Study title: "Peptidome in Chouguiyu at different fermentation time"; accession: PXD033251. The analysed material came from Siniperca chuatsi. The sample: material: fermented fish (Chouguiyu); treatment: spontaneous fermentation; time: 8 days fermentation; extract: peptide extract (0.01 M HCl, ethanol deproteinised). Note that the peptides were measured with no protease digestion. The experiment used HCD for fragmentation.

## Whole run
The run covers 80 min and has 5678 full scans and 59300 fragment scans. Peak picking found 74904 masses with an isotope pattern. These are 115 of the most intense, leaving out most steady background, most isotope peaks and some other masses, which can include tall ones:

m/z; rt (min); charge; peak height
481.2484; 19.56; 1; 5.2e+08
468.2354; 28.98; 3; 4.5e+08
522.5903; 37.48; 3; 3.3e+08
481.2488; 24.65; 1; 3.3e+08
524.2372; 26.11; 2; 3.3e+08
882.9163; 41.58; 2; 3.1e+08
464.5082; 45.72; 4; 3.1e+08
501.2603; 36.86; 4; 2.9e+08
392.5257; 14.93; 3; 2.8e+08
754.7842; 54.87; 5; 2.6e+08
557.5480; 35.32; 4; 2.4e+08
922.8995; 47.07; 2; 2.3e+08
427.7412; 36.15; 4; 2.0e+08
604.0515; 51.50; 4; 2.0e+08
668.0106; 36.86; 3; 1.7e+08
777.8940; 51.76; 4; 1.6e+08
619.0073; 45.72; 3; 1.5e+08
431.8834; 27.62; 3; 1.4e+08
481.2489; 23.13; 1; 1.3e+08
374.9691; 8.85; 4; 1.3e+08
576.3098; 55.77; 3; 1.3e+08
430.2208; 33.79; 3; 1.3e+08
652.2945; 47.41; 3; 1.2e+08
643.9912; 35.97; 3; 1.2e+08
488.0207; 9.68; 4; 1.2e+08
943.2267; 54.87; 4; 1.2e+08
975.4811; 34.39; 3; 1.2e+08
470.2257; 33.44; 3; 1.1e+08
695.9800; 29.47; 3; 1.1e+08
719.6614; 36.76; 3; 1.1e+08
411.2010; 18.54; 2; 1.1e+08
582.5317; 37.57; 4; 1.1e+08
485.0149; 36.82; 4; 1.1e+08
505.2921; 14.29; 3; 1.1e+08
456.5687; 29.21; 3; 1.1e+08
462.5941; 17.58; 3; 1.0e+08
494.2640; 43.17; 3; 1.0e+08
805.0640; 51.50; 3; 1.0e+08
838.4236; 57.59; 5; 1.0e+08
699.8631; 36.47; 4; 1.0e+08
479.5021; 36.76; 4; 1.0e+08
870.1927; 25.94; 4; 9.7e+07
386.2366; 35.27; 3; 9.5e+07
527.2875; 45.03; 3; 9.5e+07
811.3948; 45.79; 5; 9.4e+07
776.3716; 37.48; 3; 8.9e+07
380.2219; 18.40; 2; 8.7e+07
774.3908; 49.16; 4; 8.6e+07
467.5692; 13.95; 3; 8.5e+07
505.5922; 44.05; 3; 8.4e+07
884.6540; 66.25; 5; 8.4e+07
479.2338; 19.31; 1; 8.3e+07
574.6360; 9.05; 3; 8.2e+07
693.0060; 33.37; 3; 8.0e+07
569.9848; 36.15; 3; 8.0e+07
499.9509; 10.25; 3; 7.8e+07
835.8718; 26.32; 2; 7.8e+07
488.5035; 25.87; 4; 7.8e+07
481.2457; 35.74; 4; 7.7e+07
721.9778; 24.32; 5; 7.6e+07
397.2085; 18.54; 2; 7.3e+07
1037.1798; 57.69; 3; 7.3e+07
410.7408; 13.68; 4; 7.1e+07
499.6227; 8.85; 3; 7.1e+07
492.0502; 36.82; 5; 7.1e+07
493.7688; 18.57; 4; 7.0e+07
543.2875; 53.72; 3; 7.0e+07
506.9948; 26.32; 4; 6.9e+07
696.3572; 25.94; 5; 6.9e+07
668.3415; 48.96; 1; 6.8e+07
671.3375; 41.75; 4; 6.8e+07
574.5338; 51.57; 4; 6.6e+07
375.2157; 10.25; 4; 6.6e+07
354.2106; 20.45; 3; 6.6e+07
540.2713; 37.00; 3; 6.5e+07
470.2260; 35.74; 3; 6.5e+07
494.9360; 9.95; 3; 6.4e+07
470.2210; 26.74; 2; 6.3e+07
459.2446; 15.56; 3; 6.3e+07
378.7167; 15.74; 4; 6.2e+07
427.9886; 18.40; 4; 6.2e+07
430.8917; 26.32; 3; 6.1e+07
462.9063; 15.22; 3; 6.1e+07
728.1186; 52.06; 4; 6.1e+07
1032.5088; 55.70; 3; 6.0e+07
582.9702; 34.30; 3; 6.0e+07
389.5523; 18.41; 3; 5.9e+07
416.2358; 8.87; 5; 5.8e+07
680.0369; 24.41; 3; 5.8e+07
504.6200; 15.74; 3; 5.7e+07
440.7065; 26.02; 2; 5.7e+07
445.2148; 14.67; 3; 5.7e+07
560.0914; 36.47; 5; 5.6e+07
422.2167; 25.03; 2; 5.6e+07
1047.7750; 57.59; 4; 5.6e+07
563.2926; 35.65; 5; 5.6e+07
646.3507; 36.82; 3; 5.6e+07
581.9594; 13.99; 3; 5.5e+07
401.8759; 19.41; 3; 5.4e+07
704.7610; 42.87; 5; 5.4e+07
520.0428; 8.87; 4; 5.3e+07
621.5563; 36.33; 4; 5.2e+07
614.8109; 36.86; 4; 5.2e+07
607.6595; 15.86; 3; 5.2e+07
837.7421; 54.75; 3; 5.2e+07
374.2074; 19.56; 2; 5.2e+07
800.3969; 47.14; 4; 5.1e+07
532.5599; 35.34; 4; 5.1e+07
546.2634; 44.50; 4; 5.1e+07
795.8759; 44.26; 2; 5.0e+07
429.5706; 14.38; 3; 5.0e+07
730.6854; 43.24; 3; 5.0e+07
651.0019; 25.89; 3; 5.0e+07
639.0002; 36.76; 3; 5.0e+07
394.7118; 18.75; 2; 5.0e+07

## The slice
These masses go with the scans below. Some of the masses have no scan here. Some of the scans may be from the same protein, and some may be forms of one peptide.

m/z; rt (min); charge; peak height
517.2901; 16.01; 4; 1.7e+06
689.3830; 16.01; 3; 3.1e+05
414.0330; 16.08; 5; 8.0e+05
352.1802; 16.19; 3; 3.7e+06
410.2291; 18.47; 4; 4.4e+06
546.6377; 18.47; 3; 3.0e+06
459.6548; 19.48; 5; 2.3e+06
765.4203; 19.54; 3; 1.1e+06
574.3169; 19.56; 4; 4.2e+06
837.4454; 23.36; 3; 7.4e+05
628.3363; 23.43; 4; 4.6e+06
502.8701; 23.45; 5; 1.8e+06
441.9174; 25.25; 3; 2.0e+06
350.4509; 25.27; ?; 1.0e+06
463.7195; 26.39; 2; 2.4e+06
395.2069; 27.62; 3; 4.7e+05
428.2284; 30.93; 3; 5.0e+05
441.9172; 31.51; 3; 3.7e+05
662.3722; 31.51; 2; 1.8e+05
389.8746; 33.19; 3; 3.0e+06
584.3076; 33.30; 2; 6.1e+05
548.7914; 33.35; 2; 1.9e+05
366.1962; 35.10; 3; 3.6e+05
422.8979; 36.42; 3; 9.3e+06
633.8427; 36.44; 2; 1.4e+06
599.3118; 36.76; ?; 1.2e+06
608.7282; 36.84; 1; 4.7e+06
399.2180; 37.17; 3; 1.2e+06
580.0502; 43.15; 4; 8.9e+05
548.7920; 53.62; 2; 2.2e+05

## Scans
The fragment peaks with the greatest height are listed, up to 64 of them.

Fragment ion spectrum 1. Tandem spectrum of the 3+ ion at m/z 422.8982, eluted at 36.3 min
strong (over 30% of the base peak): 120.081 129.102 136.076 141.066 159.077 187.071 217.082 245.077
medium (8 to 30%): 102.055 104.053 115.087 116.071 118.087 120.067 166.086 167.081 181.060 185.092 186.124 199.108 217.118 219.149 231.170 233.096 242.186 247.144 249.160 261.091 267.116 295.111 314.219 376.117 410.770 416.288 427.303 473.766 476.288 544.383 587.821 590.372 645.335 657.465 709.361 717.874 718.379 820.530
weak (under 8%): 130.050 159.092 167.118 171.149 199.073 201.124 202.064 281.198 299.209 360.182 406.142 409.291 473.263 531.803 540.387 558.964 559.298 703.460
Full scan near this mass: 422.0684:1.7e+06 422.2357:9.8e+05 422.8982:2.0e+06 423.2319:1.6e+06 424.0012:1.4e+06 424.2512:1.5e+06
Possible sequences:
* ADEMYLKGKLV, probability 0.99
Assignments:
102.055,imm(E)
104.053,imm(M)
118.087,y1
136.076,imm(Y)
159.077,a2
187.071,b2
231.170,y2
299.209,int LKG
314.219,int KGK
376.117,int DEM
410.770,y7^2
416.288,y4
427.303,int LKGK
476.288,y8^2
531.803,y9-18^2
544.383,y5
657.465,y6
820.530,y7

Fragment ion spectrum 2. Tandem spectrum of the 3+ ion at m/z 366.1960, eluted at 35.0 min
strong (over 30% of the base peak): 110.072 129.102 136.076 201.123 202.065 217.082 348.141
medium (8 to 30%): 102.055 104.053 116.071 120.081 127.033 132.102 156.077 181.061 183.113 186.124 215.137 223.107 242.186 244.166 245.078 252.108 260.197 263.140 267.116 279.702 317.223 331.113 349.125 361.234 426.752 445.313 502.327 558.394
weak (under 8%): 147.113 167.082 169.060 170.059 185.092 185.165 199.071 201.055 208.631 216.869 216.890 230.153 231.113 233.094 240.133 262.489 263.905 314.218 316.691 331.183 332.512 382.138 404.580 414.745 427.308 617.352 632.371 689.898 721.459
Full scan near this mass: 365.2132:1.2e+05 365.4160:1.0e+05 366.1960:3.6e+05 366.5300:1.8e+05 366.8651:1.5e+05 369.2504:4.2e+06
Possible sequences:
* DEMYLKGKL, probability 0.99
Assignments:
102.055,imm(E)
104.053,imm(M)
132.102,y1
136.076,imm(Y)
217.082,a2
242.186,y2-18
245.078,b2
260.197,y2
279.702,y5^2
314.218,int KGK
317.223,y3
361.234,y6^2
426.752,y7^2
445.313,y4
558.394,y5
721.459,y6

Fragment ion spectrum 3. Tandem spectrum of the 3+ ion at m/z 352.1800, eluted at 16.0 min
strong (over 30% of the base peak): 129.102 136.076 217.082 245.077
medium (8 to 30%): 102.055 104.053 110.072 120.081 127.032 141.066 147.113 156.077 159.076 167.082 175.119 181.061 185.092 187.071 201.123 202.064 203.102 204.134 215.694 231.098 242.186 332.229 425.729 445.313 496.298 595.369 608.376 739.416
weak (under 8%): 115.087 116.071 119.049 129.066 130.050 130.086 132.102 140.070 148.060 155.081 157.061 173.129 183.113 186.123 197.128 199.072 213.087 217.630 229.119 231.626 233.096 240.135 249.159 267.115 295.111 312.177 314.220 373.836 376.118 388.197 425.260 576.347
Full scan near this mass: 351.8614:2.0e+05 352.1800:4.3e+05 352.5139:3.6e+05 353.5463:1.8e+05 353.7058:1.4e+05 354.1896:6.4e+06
Against scan 1, this peptide measures about 212.15 Da lighter. Shared peaks include that scan's b2. Moved by the same mass: scan 1's y4 to 204.134 (y2 here), y5 to 332.229 (y3 here), y6 to 445.313 (y4 here), y7 to 608.376 (y5 here).
Possible sequences:
* ADEMYLKGK, probability 0.99
Assignments:
102.055,imm(E)
104.053,imm(M)
129.102,y1-18
130.086,y1-17
136.076,imm(Y)
147.113,y1
159.076,a2
186.123,y2-18
187.071,b2
204.134,y2
314.220,y3-18
332.229,y3
376.118,int DEM
425.729,y7-18^2
445.313,y4
608.376,y5
739.416,y6

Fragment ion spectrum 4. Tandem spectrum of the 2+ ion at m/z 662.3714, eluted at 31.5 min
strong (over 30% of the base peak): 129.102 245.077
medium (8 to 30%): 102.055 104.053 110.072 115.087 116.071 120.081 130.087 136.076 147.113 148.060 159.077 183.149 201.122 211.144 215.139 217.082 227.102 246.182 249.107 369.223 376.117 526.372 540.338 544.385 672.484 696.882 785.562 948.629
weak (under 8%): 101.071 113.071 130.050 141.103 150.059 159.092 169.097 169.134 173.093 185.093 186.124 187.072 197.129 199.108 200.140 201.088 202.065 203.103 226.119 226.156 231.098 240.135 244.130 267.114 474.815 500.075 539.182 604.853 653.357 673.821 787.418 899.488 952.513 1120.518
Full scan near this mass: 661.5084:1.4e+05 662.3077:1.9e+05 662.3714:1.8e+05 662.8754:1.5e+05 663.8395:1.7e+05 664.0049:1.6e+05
Against scan 2, this peptide measures about 227.16 Da heavier. The peaks in common include that scan's b2. Moved by the same mass, divided by the ion's charge: scan 2's y3 to 544.385 (y5 here), y4 to 672.484 (y6 here), y5 to 785.562 (y7 here), y6 to 948.629 (y8 here), y6^2 to 474.815 (y8^2 here).
Possible sequences:
* DEMYLKGKLVK, probability 0.99
Assignments:
102.055,imm(E)
104.053,imm(M)
129.102,y1-18
130.087,y1-17
136.076,imm(Y)
147.113,y1
217.082,a2
245.077,b2
246.182,y2
376.117,b3
474.815,y8^2
539.182,b4
540.338,y9^2
544.385,y5
604.853,y10^2
653.357,precursor-18^2
672.484,y6
785.562,y7
948.629,y8

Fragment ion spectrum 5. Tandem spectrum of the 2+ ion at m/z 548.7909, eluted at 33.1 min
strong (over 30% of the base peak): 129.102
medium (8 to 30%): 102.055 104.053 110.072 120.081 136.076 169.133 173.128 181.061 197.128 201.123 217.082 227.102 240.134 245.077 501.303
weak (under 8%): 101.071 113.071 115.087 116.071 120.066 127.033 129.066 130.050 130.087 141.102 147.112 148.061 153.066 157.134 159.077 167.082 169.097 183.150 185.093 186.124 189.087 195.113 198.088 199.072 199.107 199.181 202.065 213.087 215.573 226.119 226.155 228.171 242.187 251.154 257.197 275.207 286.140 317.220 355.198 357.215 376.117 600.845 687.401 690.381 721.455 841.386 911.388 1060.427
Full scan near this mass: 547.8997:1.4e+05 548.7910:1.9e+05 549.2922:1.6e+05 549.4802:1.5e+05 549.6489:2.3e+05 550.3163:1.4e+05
The same neutral mass as scan 2, in a different charge state, but 2 min earlier. Recurring here: that scan's b2, y3 and y6.
Possible sequences:
* DEMYLKGKL, probability 0.75
Assignments:
102.055,imm(E)
104.053,imm(M)
136.076,imm(Y)
217.082,a2
242.187,y2-18
245.077,b2
317.220,y3
376.117,b3
721.455,y6

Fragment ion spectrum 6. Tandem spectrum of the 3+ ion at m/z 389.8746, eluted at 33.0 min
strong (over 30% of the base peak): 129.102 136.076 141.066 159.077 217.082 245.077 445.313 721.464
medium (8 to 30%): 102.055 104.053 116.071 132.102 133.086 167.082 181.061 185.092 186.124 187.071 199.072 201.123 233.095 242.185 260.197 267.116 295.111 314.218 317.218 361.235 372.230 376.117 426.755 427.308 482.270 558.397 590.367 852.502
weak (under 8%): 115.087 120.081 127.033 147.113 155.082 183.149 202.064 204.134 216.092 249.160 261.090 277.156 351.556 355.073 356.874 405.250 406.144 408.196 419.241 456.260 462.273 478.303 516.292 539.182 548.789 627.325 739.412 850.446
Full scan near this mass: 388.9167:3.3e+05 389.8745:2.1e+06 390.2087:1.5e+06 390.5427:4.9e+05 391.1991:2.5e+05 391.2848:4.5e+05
Relative to scan 2, the neutral mass is about 71.04 Da heavier. The peaks in common include that scan's y1, y2, y3, y4, y5, y6, y6^2 and y7^2.
Possible sequences:
* ADEMYLKGKL, probability 0.99
Assignments:
102.055,imm(E)
104.053,imm(M)
132.102,y1
136.076,imm(Y)
159.077,a2
187.071,b2
242.185,y2-18
260.197,y2
314.218,int KGK
317.218,y3
361.235,y6^2
376.117,int DEM
405.250,int YLK
408.196,int MYL
426.755,y7^2
445.313,y4
462.273,int YLKG
482.270,y8-18^2
539.182,int DEMY
548.789,y9^2
558.397,y5
721.464,y6
852.502,y7

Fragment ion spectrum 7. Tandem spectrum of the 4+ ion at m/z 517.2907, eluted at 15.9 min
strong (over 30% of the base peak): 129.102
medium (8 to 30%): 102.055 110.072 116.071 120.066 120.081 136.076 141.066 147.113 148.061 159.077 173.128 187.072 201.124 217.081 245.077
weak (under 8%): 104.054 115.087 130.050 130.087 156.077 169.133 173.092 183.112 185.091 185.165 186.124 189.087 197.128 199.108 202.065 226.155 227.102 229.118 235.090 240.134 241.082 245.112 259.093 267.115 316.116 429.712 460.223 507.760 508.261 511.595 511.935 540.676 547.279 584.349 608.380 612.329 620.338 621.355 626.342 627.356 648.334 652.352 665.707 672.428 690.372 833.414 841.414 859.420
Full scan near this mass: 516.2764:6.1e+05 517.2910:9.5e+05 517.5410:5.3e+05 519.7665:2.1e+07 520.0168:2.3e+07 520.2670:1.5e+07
Possible sequences:
* ADEMYLKGKLVKKEGGKAT, probability 0.90
Assignments:
102.055,y1-18
104.054,imm(M)
120.066,y1
136.076,imm(Y)
159.077,a2
173.092,y2-18
187.072,b2
316.116,b3
540.676,y15^3
584.349,y16^3
608.380,y12^2
627.356,y17^3
665.707,y18^3
672.428,y13^2
690.372,y7

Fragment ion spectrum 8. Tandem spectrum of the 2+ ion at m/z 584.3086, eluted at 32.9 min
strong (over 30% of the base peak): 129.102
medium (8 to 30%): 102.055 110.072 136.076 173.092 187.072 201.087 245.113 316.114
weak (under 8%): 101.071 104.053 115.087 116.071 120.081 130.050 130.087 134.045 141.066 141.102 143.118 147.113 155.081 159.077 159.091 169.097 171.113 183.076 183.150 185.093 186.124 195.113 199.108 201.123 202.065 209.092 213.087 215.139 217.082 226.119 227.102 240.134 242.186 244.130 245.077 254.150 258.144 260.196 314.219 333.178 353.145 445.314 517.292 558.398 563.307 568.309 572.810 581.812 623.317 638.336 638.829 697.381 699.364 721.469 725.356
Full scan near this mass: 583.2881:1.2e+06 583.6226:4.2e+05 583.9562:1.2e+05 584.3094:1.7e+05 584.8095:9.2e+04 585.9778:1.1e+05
The same neutral mass as scan 6, in a different charge state and at about the same time. Recurring here: that scan's b2, y2, y4, y5 and y6.
Possible sequences:
* ADEMYLKGKL, probability 0.99
Assignments:
102.055,imm(E)
104.053,imm(M)
136.076,imm(Y)
159.077,a2
187.072,b2
242.186,y2-18
260.196,y2
316.114,b3
445.314,y4
558.398,y5
721.469,y6

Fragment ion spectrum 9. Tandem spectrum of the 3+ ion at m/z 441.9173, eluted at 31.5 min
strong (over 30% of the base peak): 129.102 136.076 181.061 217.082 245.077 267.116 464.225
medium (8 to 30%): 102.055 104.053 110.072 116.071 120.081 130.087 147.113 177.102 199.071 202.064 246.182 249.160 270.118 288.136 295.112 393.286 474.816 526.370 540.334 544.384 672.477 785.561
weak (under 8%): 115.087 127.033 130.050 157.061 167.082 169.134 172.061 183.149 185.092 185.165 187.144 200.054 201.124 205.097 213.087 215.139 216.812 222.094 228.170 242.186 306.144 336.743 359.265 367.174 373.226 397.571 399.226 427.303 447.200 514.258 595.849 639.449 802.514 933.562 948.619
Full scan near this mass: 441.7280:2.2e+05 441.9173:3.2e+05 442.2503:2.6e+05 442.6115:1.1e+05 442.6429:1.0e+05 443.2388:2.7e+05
Same neutral mass as scan 4, in a different charge state and at about the same time. Recurring here: scan 4's y1, y2, y5, y6, y7, y8, y8^2 and y9^2.
Possible sequences:
* DEMYLKGKLVK, probability 0.99
Assignments:
102.055,imm(E)
104.053,imm(M)
129.102,y1-18
130.087,y1-17
136.076,imm(Y)
147.113,y1
217.082,a2
228.170,y2-18
242.186,int LK
245.077,b2
246.182,y2
267.116,int MY-28
295.112,int MY
336.743,y6^2
359.265,y3
393.286,y7^2
427.303,int LKGK
474.816,y8^2
540.334,y9^2
544.384,y5
595.849,y10-18^2
672.477,y6
785.561,y7
948.619,y8

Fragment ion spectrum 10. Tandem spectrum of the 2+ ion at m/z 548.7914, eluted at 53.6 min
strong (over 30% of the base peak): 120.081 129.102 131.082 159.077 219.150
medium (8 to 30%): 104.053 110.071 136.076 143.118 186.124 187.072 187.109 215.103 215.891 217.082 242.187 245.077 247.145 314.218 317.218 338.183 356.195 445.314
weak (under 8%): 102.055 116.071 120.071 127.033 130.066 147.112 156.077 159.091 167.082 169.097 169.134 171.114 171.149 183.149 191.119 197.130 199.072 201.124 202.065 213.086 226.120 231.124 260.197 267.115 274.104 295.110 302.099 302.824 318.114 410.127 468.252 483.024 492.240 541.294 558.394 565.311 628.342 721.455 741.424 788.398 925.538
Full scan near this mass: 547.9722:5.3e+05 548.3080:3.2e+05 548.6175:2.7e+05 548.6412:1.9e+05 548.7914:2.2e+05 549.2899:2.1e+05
The same neutral mass as scan 2, at another charge, but 19 min later. Recurring here: that scan's b2, y2, y3, y4, y5 and y6.
Possible sequences:
* DEMYLKGKL, probability 0.90
Assignments:
102.055,imm(E)
104.053,imm(M)
136.076,imm(Y)
217.082,a2
242.187,y2-18
245.077,b2
260.197,y2
317.218,y3
445.314,y4
558.394,y5
721.455,y6

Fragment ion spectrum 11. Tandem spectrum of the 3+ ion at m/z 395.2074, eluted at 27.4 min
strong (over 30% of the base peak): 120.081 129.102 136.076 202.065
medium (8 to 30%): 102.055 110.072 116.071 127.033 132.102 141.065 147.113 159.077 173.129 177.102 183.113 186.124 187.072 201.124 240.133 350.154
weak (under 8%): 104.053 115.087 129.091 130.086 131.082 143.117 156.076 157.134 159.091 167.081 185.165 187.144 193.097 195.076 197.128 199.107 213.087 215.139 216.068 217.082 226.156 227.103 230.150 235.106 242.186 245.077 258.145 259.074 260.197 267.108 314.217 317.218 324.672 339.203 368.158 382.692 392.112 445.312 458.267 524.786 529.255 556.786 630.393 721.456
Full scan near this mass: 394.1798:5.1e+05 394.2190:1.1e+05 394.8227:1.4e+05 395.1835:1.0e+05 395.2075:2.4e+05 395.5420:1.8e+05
Relative to scan 8, this peptide measures about 16.00 Da heavier. Shared peaks include scan 8's b2, y2, y4 and y6.
Possible sequences:
* ADEM(ox)YLKGKL, probability 0.99
Assignments:
102.055,imm(E)
104.053,imm(M)
132.102,y1
136.076,imm(Y)
159.077,a2
187.072,b2
242.186,y2-18
260.197,y2
317.218,y3
445.312,y4
524.786,y9-64^2
556.786,y9^2
721.456,y6

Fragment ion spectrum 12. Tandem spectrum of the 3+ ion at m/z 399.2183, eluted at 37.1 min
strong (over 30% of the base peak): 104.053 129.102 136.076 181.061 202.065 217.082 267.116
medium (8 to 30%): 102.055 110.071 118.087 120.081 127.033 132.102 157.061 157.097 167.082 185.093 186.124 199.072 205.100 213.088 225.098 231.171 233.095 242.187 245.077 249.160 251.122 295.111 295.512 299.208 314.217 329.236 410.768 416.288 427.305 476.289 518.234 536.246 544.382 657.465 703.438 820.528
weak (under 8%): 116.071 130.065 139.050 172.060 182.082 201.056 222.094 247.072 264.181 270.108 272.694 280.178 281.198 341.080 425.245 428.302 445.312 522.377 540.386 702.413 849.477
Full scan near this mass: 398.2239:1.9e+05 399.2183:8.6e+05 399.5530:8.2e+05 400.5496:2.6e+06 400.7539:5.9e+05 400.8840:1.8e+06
Relative to scan 1, this peptide measures about 71.04 Da lighter. Recurring here: that scan's y1, y2, y4, y5, y6, y7, y7^2 and y8^2.
Possible sequences:
* DEMYLKGKLV, probability 0.99
Assignments:
102.055,imm(E)
104.053,imm(M)
118.087,y1
136.076,imm(Y)
217.082,a2
231.171,y2
245.077,b2
264.181,y5-17^2
272.694,y5^2
299.208,int LKG
314.217,int KGK
329.236,y6^2
410.768,y7^2
416.288,y4
427.305,int LKGK
476.289,y8^2
544.382,y5
657.465,y6
820.528,y7

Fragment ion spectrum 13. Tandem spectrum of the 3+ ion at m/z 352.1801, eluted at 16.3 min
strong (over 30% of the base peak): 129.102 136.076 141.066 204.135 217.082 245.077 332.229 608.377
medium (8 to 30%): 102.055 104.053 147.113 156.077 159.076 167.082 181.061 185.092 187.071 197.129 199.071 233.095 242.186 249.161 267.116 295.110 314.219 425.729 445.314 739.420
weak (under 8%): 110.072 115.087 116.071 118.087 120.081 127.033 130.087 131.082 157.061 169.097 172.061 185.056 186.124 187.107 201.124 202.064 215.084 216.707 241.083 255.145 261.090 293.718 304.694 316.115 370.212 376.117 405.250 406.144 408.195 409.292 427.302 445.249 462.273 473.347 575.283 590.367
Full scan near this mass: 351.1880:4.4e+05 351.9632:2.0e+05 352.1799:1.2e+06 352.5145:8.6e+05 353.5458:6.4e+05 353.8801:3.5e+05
The same precursor as scan 3 and at about the same time. Recurring here: that scan's b2, y1, y2, y3, y4, y5 and y6.
Possible sequences:
* ADEMYLKGK, probability 0.99
Assignments:
102.055,imm(E)
104.053,imm(M)
129.102,y1-18
130.087,y1-17
136.076,imm(Y)
147.113,y1
159.076,a2
186.124,y2-18
187.071,b2
187.107,y2-17
204.135,y2
304.694,y5^2
314.219,y3-18
316.115,b3
332.229,y3
370.212,y6^2
376.117,int DEM
405.250,int YLK
408.195,int MYL
425.729,y7-18^2
427.302,y4-18
445.314,y4
462.273,int YLKG
608.377,y5
739.420,y6

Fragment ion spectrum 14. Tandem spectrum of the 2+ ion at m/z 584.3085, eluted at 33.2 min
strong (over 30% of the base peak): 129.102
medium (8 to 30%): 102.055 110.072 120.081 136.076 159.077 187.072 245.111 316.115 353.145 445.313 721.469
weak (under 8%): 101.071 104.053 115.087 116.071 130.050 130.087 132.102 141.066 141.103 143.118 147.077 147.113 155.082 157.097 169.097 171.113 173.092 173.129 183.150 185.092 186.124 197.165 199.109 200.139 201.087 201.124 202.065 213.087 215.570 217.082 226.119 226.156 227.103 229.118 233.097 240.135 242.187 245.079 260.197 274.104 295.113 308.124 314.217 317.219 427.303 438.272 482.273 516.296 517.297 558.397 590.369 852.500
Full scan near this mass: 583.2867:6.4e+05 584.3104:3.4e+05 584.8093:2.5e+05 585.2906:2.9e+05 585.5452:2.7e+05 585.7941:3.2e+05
The same precursor as scan 8 and at about the same time. The peaks in common include scan 8's b2, b3, y2, y4, y5 and y6.
Possible sequences:
* ADEMYLKGKL, probability 0.99
Assignments:
102.055,imm(E)
104.053,imm(M)
132.102,y1
136.076,imm(Y)
159.077,a2
187.072,b2
242.187,y2-18
260.197,y2
314.217,int KGK
316.115,b3
317.219,y3
427.303,y4-18
445.313,y4
482.273,y8-18^2
558.397,y5
721.469,y6
852.500,y7

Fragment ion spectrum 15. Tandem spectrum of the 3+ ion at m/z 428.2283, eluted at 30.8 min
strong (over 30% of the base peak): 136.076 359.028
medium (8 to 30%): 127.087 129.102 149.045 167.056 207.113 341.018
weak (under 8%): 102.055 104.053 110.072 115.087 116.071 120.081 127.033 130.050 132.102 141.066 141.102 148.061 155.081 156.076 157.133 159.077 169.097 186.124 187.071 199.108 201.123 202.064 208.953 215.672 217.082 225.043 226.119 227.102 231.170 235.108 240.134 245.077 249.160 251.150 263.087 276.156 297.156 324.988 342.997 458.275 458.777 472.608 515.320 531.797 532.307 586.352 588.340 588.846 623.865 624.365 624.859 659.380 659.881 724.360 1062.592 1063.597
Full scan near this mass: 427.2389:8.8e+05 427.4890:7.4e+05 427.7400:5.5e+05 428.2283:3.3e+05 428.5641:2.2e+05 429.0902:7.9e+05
Possible sequences:
* ADEM(ox)YLKGKLV, probability 0.60
Assignments:
102.055,imm(E)
104.053,imm(M)
136.076,imm(Y)
159.077,a2
187.071,b2
231.170,y2

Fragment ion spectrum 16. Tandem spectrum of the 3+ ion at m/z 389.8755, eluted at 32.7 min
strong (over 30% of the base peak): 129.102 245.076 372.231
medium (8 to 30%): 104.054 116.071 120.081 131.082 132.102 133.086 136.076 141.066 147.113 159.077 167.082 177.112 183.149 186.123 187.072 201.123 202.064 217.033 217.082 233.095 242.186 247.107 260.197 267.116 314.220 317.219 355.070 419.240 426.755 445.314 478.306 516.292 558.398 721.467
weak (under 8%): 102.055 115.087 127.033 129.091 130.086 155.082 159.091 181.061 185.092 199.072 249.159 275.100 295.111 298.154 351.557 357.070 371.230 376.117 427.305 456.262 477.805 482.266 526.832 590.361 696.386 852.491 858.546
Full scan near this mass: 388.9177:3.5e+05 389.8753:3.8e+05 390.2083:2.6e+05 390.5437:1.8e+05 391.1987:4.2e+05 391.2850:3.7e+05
The same neutral mass as scan 8, at another charge and at about the same time. The peaks in common include scan 8's b2, y2, y4, y5 and y6.
Possible sequences:
* ADEMYLKGKL, probability 0.99
Assignments:
102.055,imm(E)
104.054,imm(M)
132.102,y1
136.076,imm(Y)
159.077,a2
187.072,b2
242.186,y2-18
260.197,y2
314.220,int KGK
317.219,y3
376.117,int DEM
426.755,y7^2
427.305,y4-18
445.314,y4
482.266,y8-18^2
558.398,y5
721.467,y6

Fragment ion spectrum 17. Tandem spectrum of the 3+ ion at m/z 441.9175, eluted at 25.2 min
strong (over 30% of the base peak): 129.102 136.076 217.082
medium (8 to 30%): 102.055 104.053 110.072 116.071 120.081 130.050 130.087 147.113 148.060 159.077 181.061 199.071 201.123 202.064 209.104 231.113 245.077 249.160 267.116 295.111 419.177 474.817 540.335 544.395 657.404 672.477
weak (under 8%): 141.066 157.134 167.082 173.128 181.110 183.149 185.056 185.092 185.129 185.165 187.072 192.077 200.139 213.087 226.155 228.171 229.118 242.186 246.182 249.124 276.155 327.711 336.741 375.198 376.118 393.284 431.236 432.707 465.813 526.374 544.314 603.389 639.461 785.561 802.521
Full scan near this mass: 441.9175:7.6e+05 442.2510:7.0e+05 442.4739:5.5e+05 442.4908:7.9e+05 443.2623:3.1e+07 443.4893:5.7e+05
The same precursor as scan 9, but 6 min earlier. Recurring here: that scan's y1, y2, y6, y6^2, y7, y7^2, y8^2 and y9^2.
Possible sequences:
* DEMYLKGKLVK, probability 0.99
Assignments:
102.055,imm(E)
104.053,imm(M)
129.102,y1-18
130.087,y1-17
136.076,imm(Y)
147.113,y1
217.082,a2
228.171,y2-18
245.077,b2
246.182,y2
336.741,y6^2
376.118,b3
393.284,y7^2
474.817,y8^2
540.335,y9^2
672.477,y6
785.561,y7

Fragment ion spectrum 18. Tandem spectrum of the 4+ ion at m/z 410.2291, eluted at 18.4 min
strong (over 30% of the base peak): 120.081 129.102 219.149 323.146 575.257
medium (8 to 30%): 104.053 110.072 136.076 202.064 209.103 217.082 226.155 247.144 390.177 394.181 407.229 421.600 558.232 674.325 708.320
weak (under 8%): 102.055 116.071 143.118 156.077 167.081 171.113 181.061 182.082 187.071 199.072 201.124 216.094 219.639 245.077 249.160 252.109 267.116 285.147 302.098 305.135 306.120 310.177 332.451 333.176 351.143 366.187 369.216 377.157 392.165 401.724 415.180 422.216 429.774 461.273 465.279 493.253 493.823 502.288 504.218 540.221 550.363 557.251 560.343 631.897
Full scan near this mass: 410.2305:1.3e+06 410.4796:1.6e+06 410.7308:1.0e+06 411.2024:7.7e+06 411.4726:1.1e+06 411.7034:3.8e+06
Relative to scan 17, this peptide measures about 314.16 Da heavier. Shared peaks include that scan's b2. Shifted by that mass, divided by the ion's charge: scan 17's y1 to 461.273 (y4 here), y2 to 560.343 (y5 here), y6^2 to 493.823 (y9^2 here), y7^2 to 550.363 (y10^2 here), y8^2 to 631.897 (y11^2 here).
Possible sequences:
* DEMYLKGKLVKKEG, probability 0.90
Assignments:
102.055,imm(E)
104.053,imm(M)
136.076,imm(Y)
187.071,y2-18
217.082,a2
245.077,b2
333.176,y3
421.600,y11^3
429.774,y8^2
461.273,y4
465.279,y12^3
493.823,y9^2
550.363,y10^2
560.343,y5
631.897,y11^2

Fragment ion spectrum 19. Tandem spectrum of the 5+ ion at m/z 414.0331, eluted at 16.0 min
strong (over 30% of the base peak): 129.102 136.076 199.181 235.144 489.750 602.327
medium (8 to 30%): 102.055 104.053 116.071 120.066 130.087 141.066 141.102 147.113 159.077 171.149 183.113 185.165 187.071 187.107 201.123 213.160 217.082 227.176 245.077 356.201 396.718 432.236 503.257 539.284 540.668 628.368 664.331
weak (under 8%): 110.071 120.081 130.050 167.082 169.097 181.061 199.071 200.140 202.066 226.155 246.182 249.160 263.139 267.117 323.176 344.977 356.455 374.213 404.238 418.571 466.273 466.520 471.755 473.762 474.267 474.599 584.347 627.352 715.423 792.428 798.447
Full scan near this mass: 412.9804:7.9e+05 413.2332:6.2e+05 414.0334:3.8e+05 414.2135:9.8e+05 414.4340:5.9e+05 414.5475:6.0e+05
The same neutral mass as scan 7, in a different charge state and at about the same time. Shared peaks include that scan's b2, y1, y15^3 and y16^3.
Possible sequences:
* ADEMYLKGKLVKKEGGKAT, probability 0.60
Assignments:
102.055,y1-18
104.053,imm(M)
120.066,y1
136.076,imm(Y)
159.077,a2
187.071,b2
540.668,y15^3
584.347,y16^3

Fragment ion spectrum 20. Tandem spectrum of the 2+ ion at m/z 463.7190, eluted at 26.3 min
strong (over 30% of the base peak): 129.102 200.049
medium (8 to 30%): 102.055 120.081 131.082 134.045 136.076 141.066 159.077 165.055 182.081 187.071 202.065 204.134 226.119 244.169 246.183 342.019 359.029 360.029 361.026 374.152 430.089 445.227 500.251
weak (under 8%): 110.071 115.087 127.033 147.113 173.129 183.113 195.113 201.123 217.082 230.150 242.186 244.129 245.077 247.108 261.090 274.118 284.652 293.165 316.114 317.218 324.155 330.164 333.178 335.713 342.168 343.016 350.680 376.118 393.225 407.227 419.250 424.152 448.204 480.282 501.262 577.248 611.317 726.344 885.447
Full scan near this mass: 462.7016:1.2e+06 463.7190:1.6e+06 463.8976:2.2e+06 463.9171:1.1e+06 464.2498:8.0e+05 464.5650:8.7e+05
Against scan 3, the neutral mass is about 128.09 Da lighter. Shared peaks include that scan's b2. Moved by the same mass: scan 3's y3 to 204.134 (y2 here), y4 to 317.218 (y3 here), y5 to 480.282 (y4 here), y6 to 611.317 (y5 here).
Possible sequences:
* ADEMYLKG, probability 0.99
Assignments:
102.055,imm(E)
136.076,imm(Y)
159.077,a2
187.071,b2
204.134,y2
316.114,b3
317.218,y3
480.282,y4
611.317,y5

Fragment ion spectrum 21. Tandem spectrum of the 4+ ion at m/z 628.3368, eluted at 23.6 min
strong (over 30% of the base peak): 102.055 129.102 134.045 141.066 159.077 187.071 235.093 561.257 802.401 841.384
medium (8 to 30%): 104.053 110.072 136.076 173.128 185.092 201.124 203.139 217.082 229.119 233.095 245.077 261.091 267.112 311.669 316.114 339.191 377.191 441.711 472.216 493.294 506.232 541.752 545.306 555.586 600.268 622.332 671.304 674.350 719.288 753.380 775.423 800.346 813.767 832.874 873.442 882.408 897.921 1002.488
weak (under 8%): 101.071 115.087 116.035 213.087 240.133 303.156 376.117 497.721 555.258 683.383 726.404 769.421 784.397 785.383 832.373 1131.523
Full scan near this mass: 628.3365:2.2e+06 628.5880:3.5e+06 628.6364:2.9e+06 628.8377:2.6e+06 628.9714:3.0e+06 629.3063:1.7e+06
Compared with scan 7, this peptide measures about 444.18 Da heavier. Shared peaks include scan 7's b2 and b3. Moved by the same mass, divided by the ion's charge: that scan's y17^3 to 775.423 (y21^3 here), y18^3 to 813.767 (y22^3 here).
Possible sequences:
* ADEMYLKGKLVKKEGGKATVETD, probability 0.90
Assignments:
102.055,imm(E)
104.053,imm(M)
116.035,y1-18
134.045,y1
136.076,imm(Y)
159.077,a2
187.071,b2
217.082,y2-18
235.093,y2
316.114,b3
376.117,int DEM
545.306,b14^3
683.383,b19^3
775.423,y21^3
802.401,y8-18
813.767,y22^3
Apparently also in the isolation window: KVQHEMEEAQERADIA (3+), giving y2 203.139, b5 622.332, y6 674.350, y8 873.442, y9 1002.488, y10 1131.523

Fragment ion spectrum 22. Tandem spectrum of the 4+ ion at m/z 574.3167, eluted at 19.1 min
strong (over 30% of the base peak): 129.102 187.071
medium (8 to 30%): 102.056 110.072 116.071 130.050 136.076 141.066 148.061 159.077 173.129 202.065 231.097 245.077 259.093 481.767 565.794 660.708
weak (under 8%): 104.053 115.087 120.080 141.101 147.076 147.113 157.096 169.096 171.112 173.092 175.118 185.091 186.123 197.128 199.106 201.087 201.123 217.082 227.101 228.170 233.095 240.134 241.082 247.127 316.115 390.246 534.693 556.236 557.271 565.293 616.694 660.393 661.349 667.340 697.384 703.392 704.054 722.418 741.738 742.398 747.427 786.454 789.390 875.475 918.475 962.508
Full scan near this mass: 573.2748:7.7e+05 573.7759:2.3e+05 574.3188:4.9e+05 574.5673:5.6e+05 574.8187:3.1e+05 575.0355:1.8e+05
Compared with scan 21, the neutral mass is about 216.08 Da lighter. The peaks in common include that scan's b2 and b3. Shifted by that mass, divided by the ion's charge: that scan's y21^3 to 703.392 (y19^3 here), y22^3 to 741.738 (y20^3 here).
Possible sequences:
* ADEMYLKGKLVKKEGGKATVE, probability 0.90
Assignments:
102.056,imm(E)
104.053,imm(M)
130.050,y1-18
136.076,imm(Y)
148.061,y1
159.077,a2
187.071,b2
247.127,y2
316.115,b3
616.694,y17^3
660.393,y18^3
661.349,y7
703.392,y19^3
722.418,y14^2
741.738,y20^3
918.475,y9

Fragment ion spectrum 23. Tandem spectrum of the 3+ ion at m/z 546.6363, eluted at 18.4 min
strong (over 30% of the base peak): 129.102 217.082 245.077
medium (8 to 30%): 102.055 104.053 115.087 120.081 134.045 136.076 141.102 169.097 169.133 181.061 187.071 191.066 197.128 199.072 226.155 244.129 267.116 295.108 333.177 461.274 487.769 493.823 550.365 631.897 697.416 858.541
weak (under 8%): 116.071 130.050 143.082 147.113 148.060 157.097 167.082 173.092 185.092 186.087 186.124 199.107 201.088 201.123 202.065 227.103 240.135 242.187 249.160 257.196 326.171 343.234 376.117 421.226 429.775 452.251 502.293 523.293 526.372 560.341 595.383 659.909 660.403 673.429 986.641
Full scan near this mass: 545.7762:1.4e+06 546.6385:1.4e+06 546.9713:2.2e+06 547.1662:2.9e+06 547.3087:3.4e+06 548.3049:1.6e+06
Same neutral mass as scan 18, in a different charge state and at about the same time. Shared peaks include scan 18's b2, y3, y4, y5, y8^2, y9^2, y10^2 and y11^2.
Possible sequences:
* DEMYLKGKLVKKEG, probability 0.99
Assignments:
102.055,imm(E)
104.053,imm(M)
136.076,imm(Y)
187.071,y2-18
217.082,a2
245.077,b2
333.177,y3
376.117,b3
429.775,y8^2
461.274,y4
493.823,y9^2
550.365,y10^2
560.341,y5
631.897,y11^2
673.429,y6
697.416,y12^2
858.541,y8
986.641,y9

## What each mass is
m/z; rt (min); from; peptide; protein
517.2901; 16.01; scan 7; ADEMYLKGKLVKKEGGKAT; Fast skeletal muscle myosin heavy chain isoform 3 (G0YU50)
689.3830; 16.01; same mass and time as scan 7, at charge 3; ADEMYLKGKLVKKEGGKAT; Fast skeletal muscle myosin heavy chain isoform 3 (G0YU50)
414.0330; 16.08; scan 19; ADEMYLKGKLVKKEGGKAT (uncertain); Fast skeletal muscle myosin heavy chain isoform 3 (G0YU50), if the peptide is right
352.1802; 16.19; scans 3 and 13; ADEMYLKGK; Fast skeletal muscle myosin heavy chain isoform 3 (G0YU50)
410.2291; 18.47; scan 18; DEMYLKGKLVKKEG; Fast skeletal muscle myosin heavy chain isoform 3 (G0YU50)
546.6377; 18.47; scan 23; DEMYLKGKLVKKEG; Fast skeletal muscle myosin heavy chain isoform 3 (G0YU50)
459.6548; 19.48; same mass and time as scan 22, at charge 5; ADEMYLKGKLVKKEGGKATVE; Fast skeletal muscle myosin heavy chain isoform 3 (G0YU50)
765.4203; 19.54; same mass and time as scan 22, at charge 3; ADEMYLKGKLVKKEGGKATVE; Fast skeletal muscle myosin heavy chain isoform 3 (G0YU50)
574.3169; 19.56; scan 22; ADEMYLKGKLVKKEGGKATVE; Fast skeletal muscle myosin heavy chain isoform 3 (G0YU50)
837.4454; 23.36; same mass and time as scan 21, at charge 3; ADEMYLKGKLVKKEGGKATVETD; Fast skeletal muscle myosin heavy chain isoform 3 (G0YU50)
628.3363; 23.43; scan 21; ADEMYLKGKLVKKEGGKATVETD; Fast skeletal muscle myosin heavy chain isoform 3 (G0YU50)
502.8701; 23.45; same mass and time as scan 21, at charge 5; ADEMYLKGKLVKKEGGKATVETD; Fast skeletal muscle myosin heavy chain isoform 3 (G0YU50)
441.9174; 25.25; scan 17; DEMYLKGKLVK; Fast skeletal muscle myosin heavy chain isoform 3 (G0YU50)
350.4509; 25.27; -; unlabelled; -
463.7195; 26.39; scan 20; ADEMYLKG; Fast skeletal muscle myosin heavy chain isoform 3 (G0YU50)
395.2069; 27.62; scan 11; ADEM(ox)YLKGKL; Fast skeletal muscle myosin heavy chain isoform 3 (G0YU50)
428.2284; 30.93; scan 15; ADEM(ox)YLKGKLV (uncertain); Fast skeletal muscle myosin heavy chain isoform 3 (G0YU50), if the peptide is right
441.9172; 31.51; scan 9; DEMYLKGKLVK; Fast skeletal muscle myosin heavy chain isoform 3 (G0YU50)
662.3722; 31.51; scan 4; DEMYLKGKLVK; Fast skeletal muscle myosin heavy chain isoform 3 (G0YU50)
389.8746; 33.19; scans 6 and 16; ADEMYLKGKL; Fast skeletal muscle myosin heavy chain isoform 3 (G0YU50)
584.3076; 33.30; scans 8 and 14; ADEMYLKGKL; Fast skeletal muscle myosin heavy chain isoform 3 (G0YU50)
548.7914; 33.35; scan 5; DEMYLKGKL (uncertain); Fast skeletal muscle myosin heavy chain isoform 3 (G0YU50), if the peptide is right
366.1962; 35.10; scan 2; DEMYLKGKL; Fast skeletal muscle myosin heavy chain isoform 3 (G0YU50)
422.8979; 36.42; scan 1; ADEMYLKGKLV; Fast skeletal muscle myosin heavy chain isoform 3 (G0YU50)
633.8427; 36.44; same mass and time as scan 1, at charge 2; ADEMYLKGKLV; Fast skeletal muscle myosin heavy chain isoform 3 (G0YU50)
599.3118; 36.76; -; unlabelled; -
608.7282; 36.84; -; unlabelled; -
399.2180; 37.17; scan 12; DEMYLKGKLV; Fast skeletal muscle myosin heavy chain isoform 3 (G0YU50)
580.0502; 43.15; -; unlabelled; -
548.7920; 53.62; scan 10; DEMYLKGKL; Fast skeletal muscle myosin heavy chain isoform 3 (G0YU50)

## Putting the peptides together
- Scans 1, 2, 3, 4, 6, 7, 8, 9, 10, 11, 12, 13, 14, 16, 17, 18, 20, 21, 22 and 23: 11 peptides of Fast skeletal muscle myosin heavy chain isoform 3 (G0YU50, Siniperca chuatsi). These scans cover residues 43-65 of its 1937 residues. Scans 5, 15 and 19 may belong here too.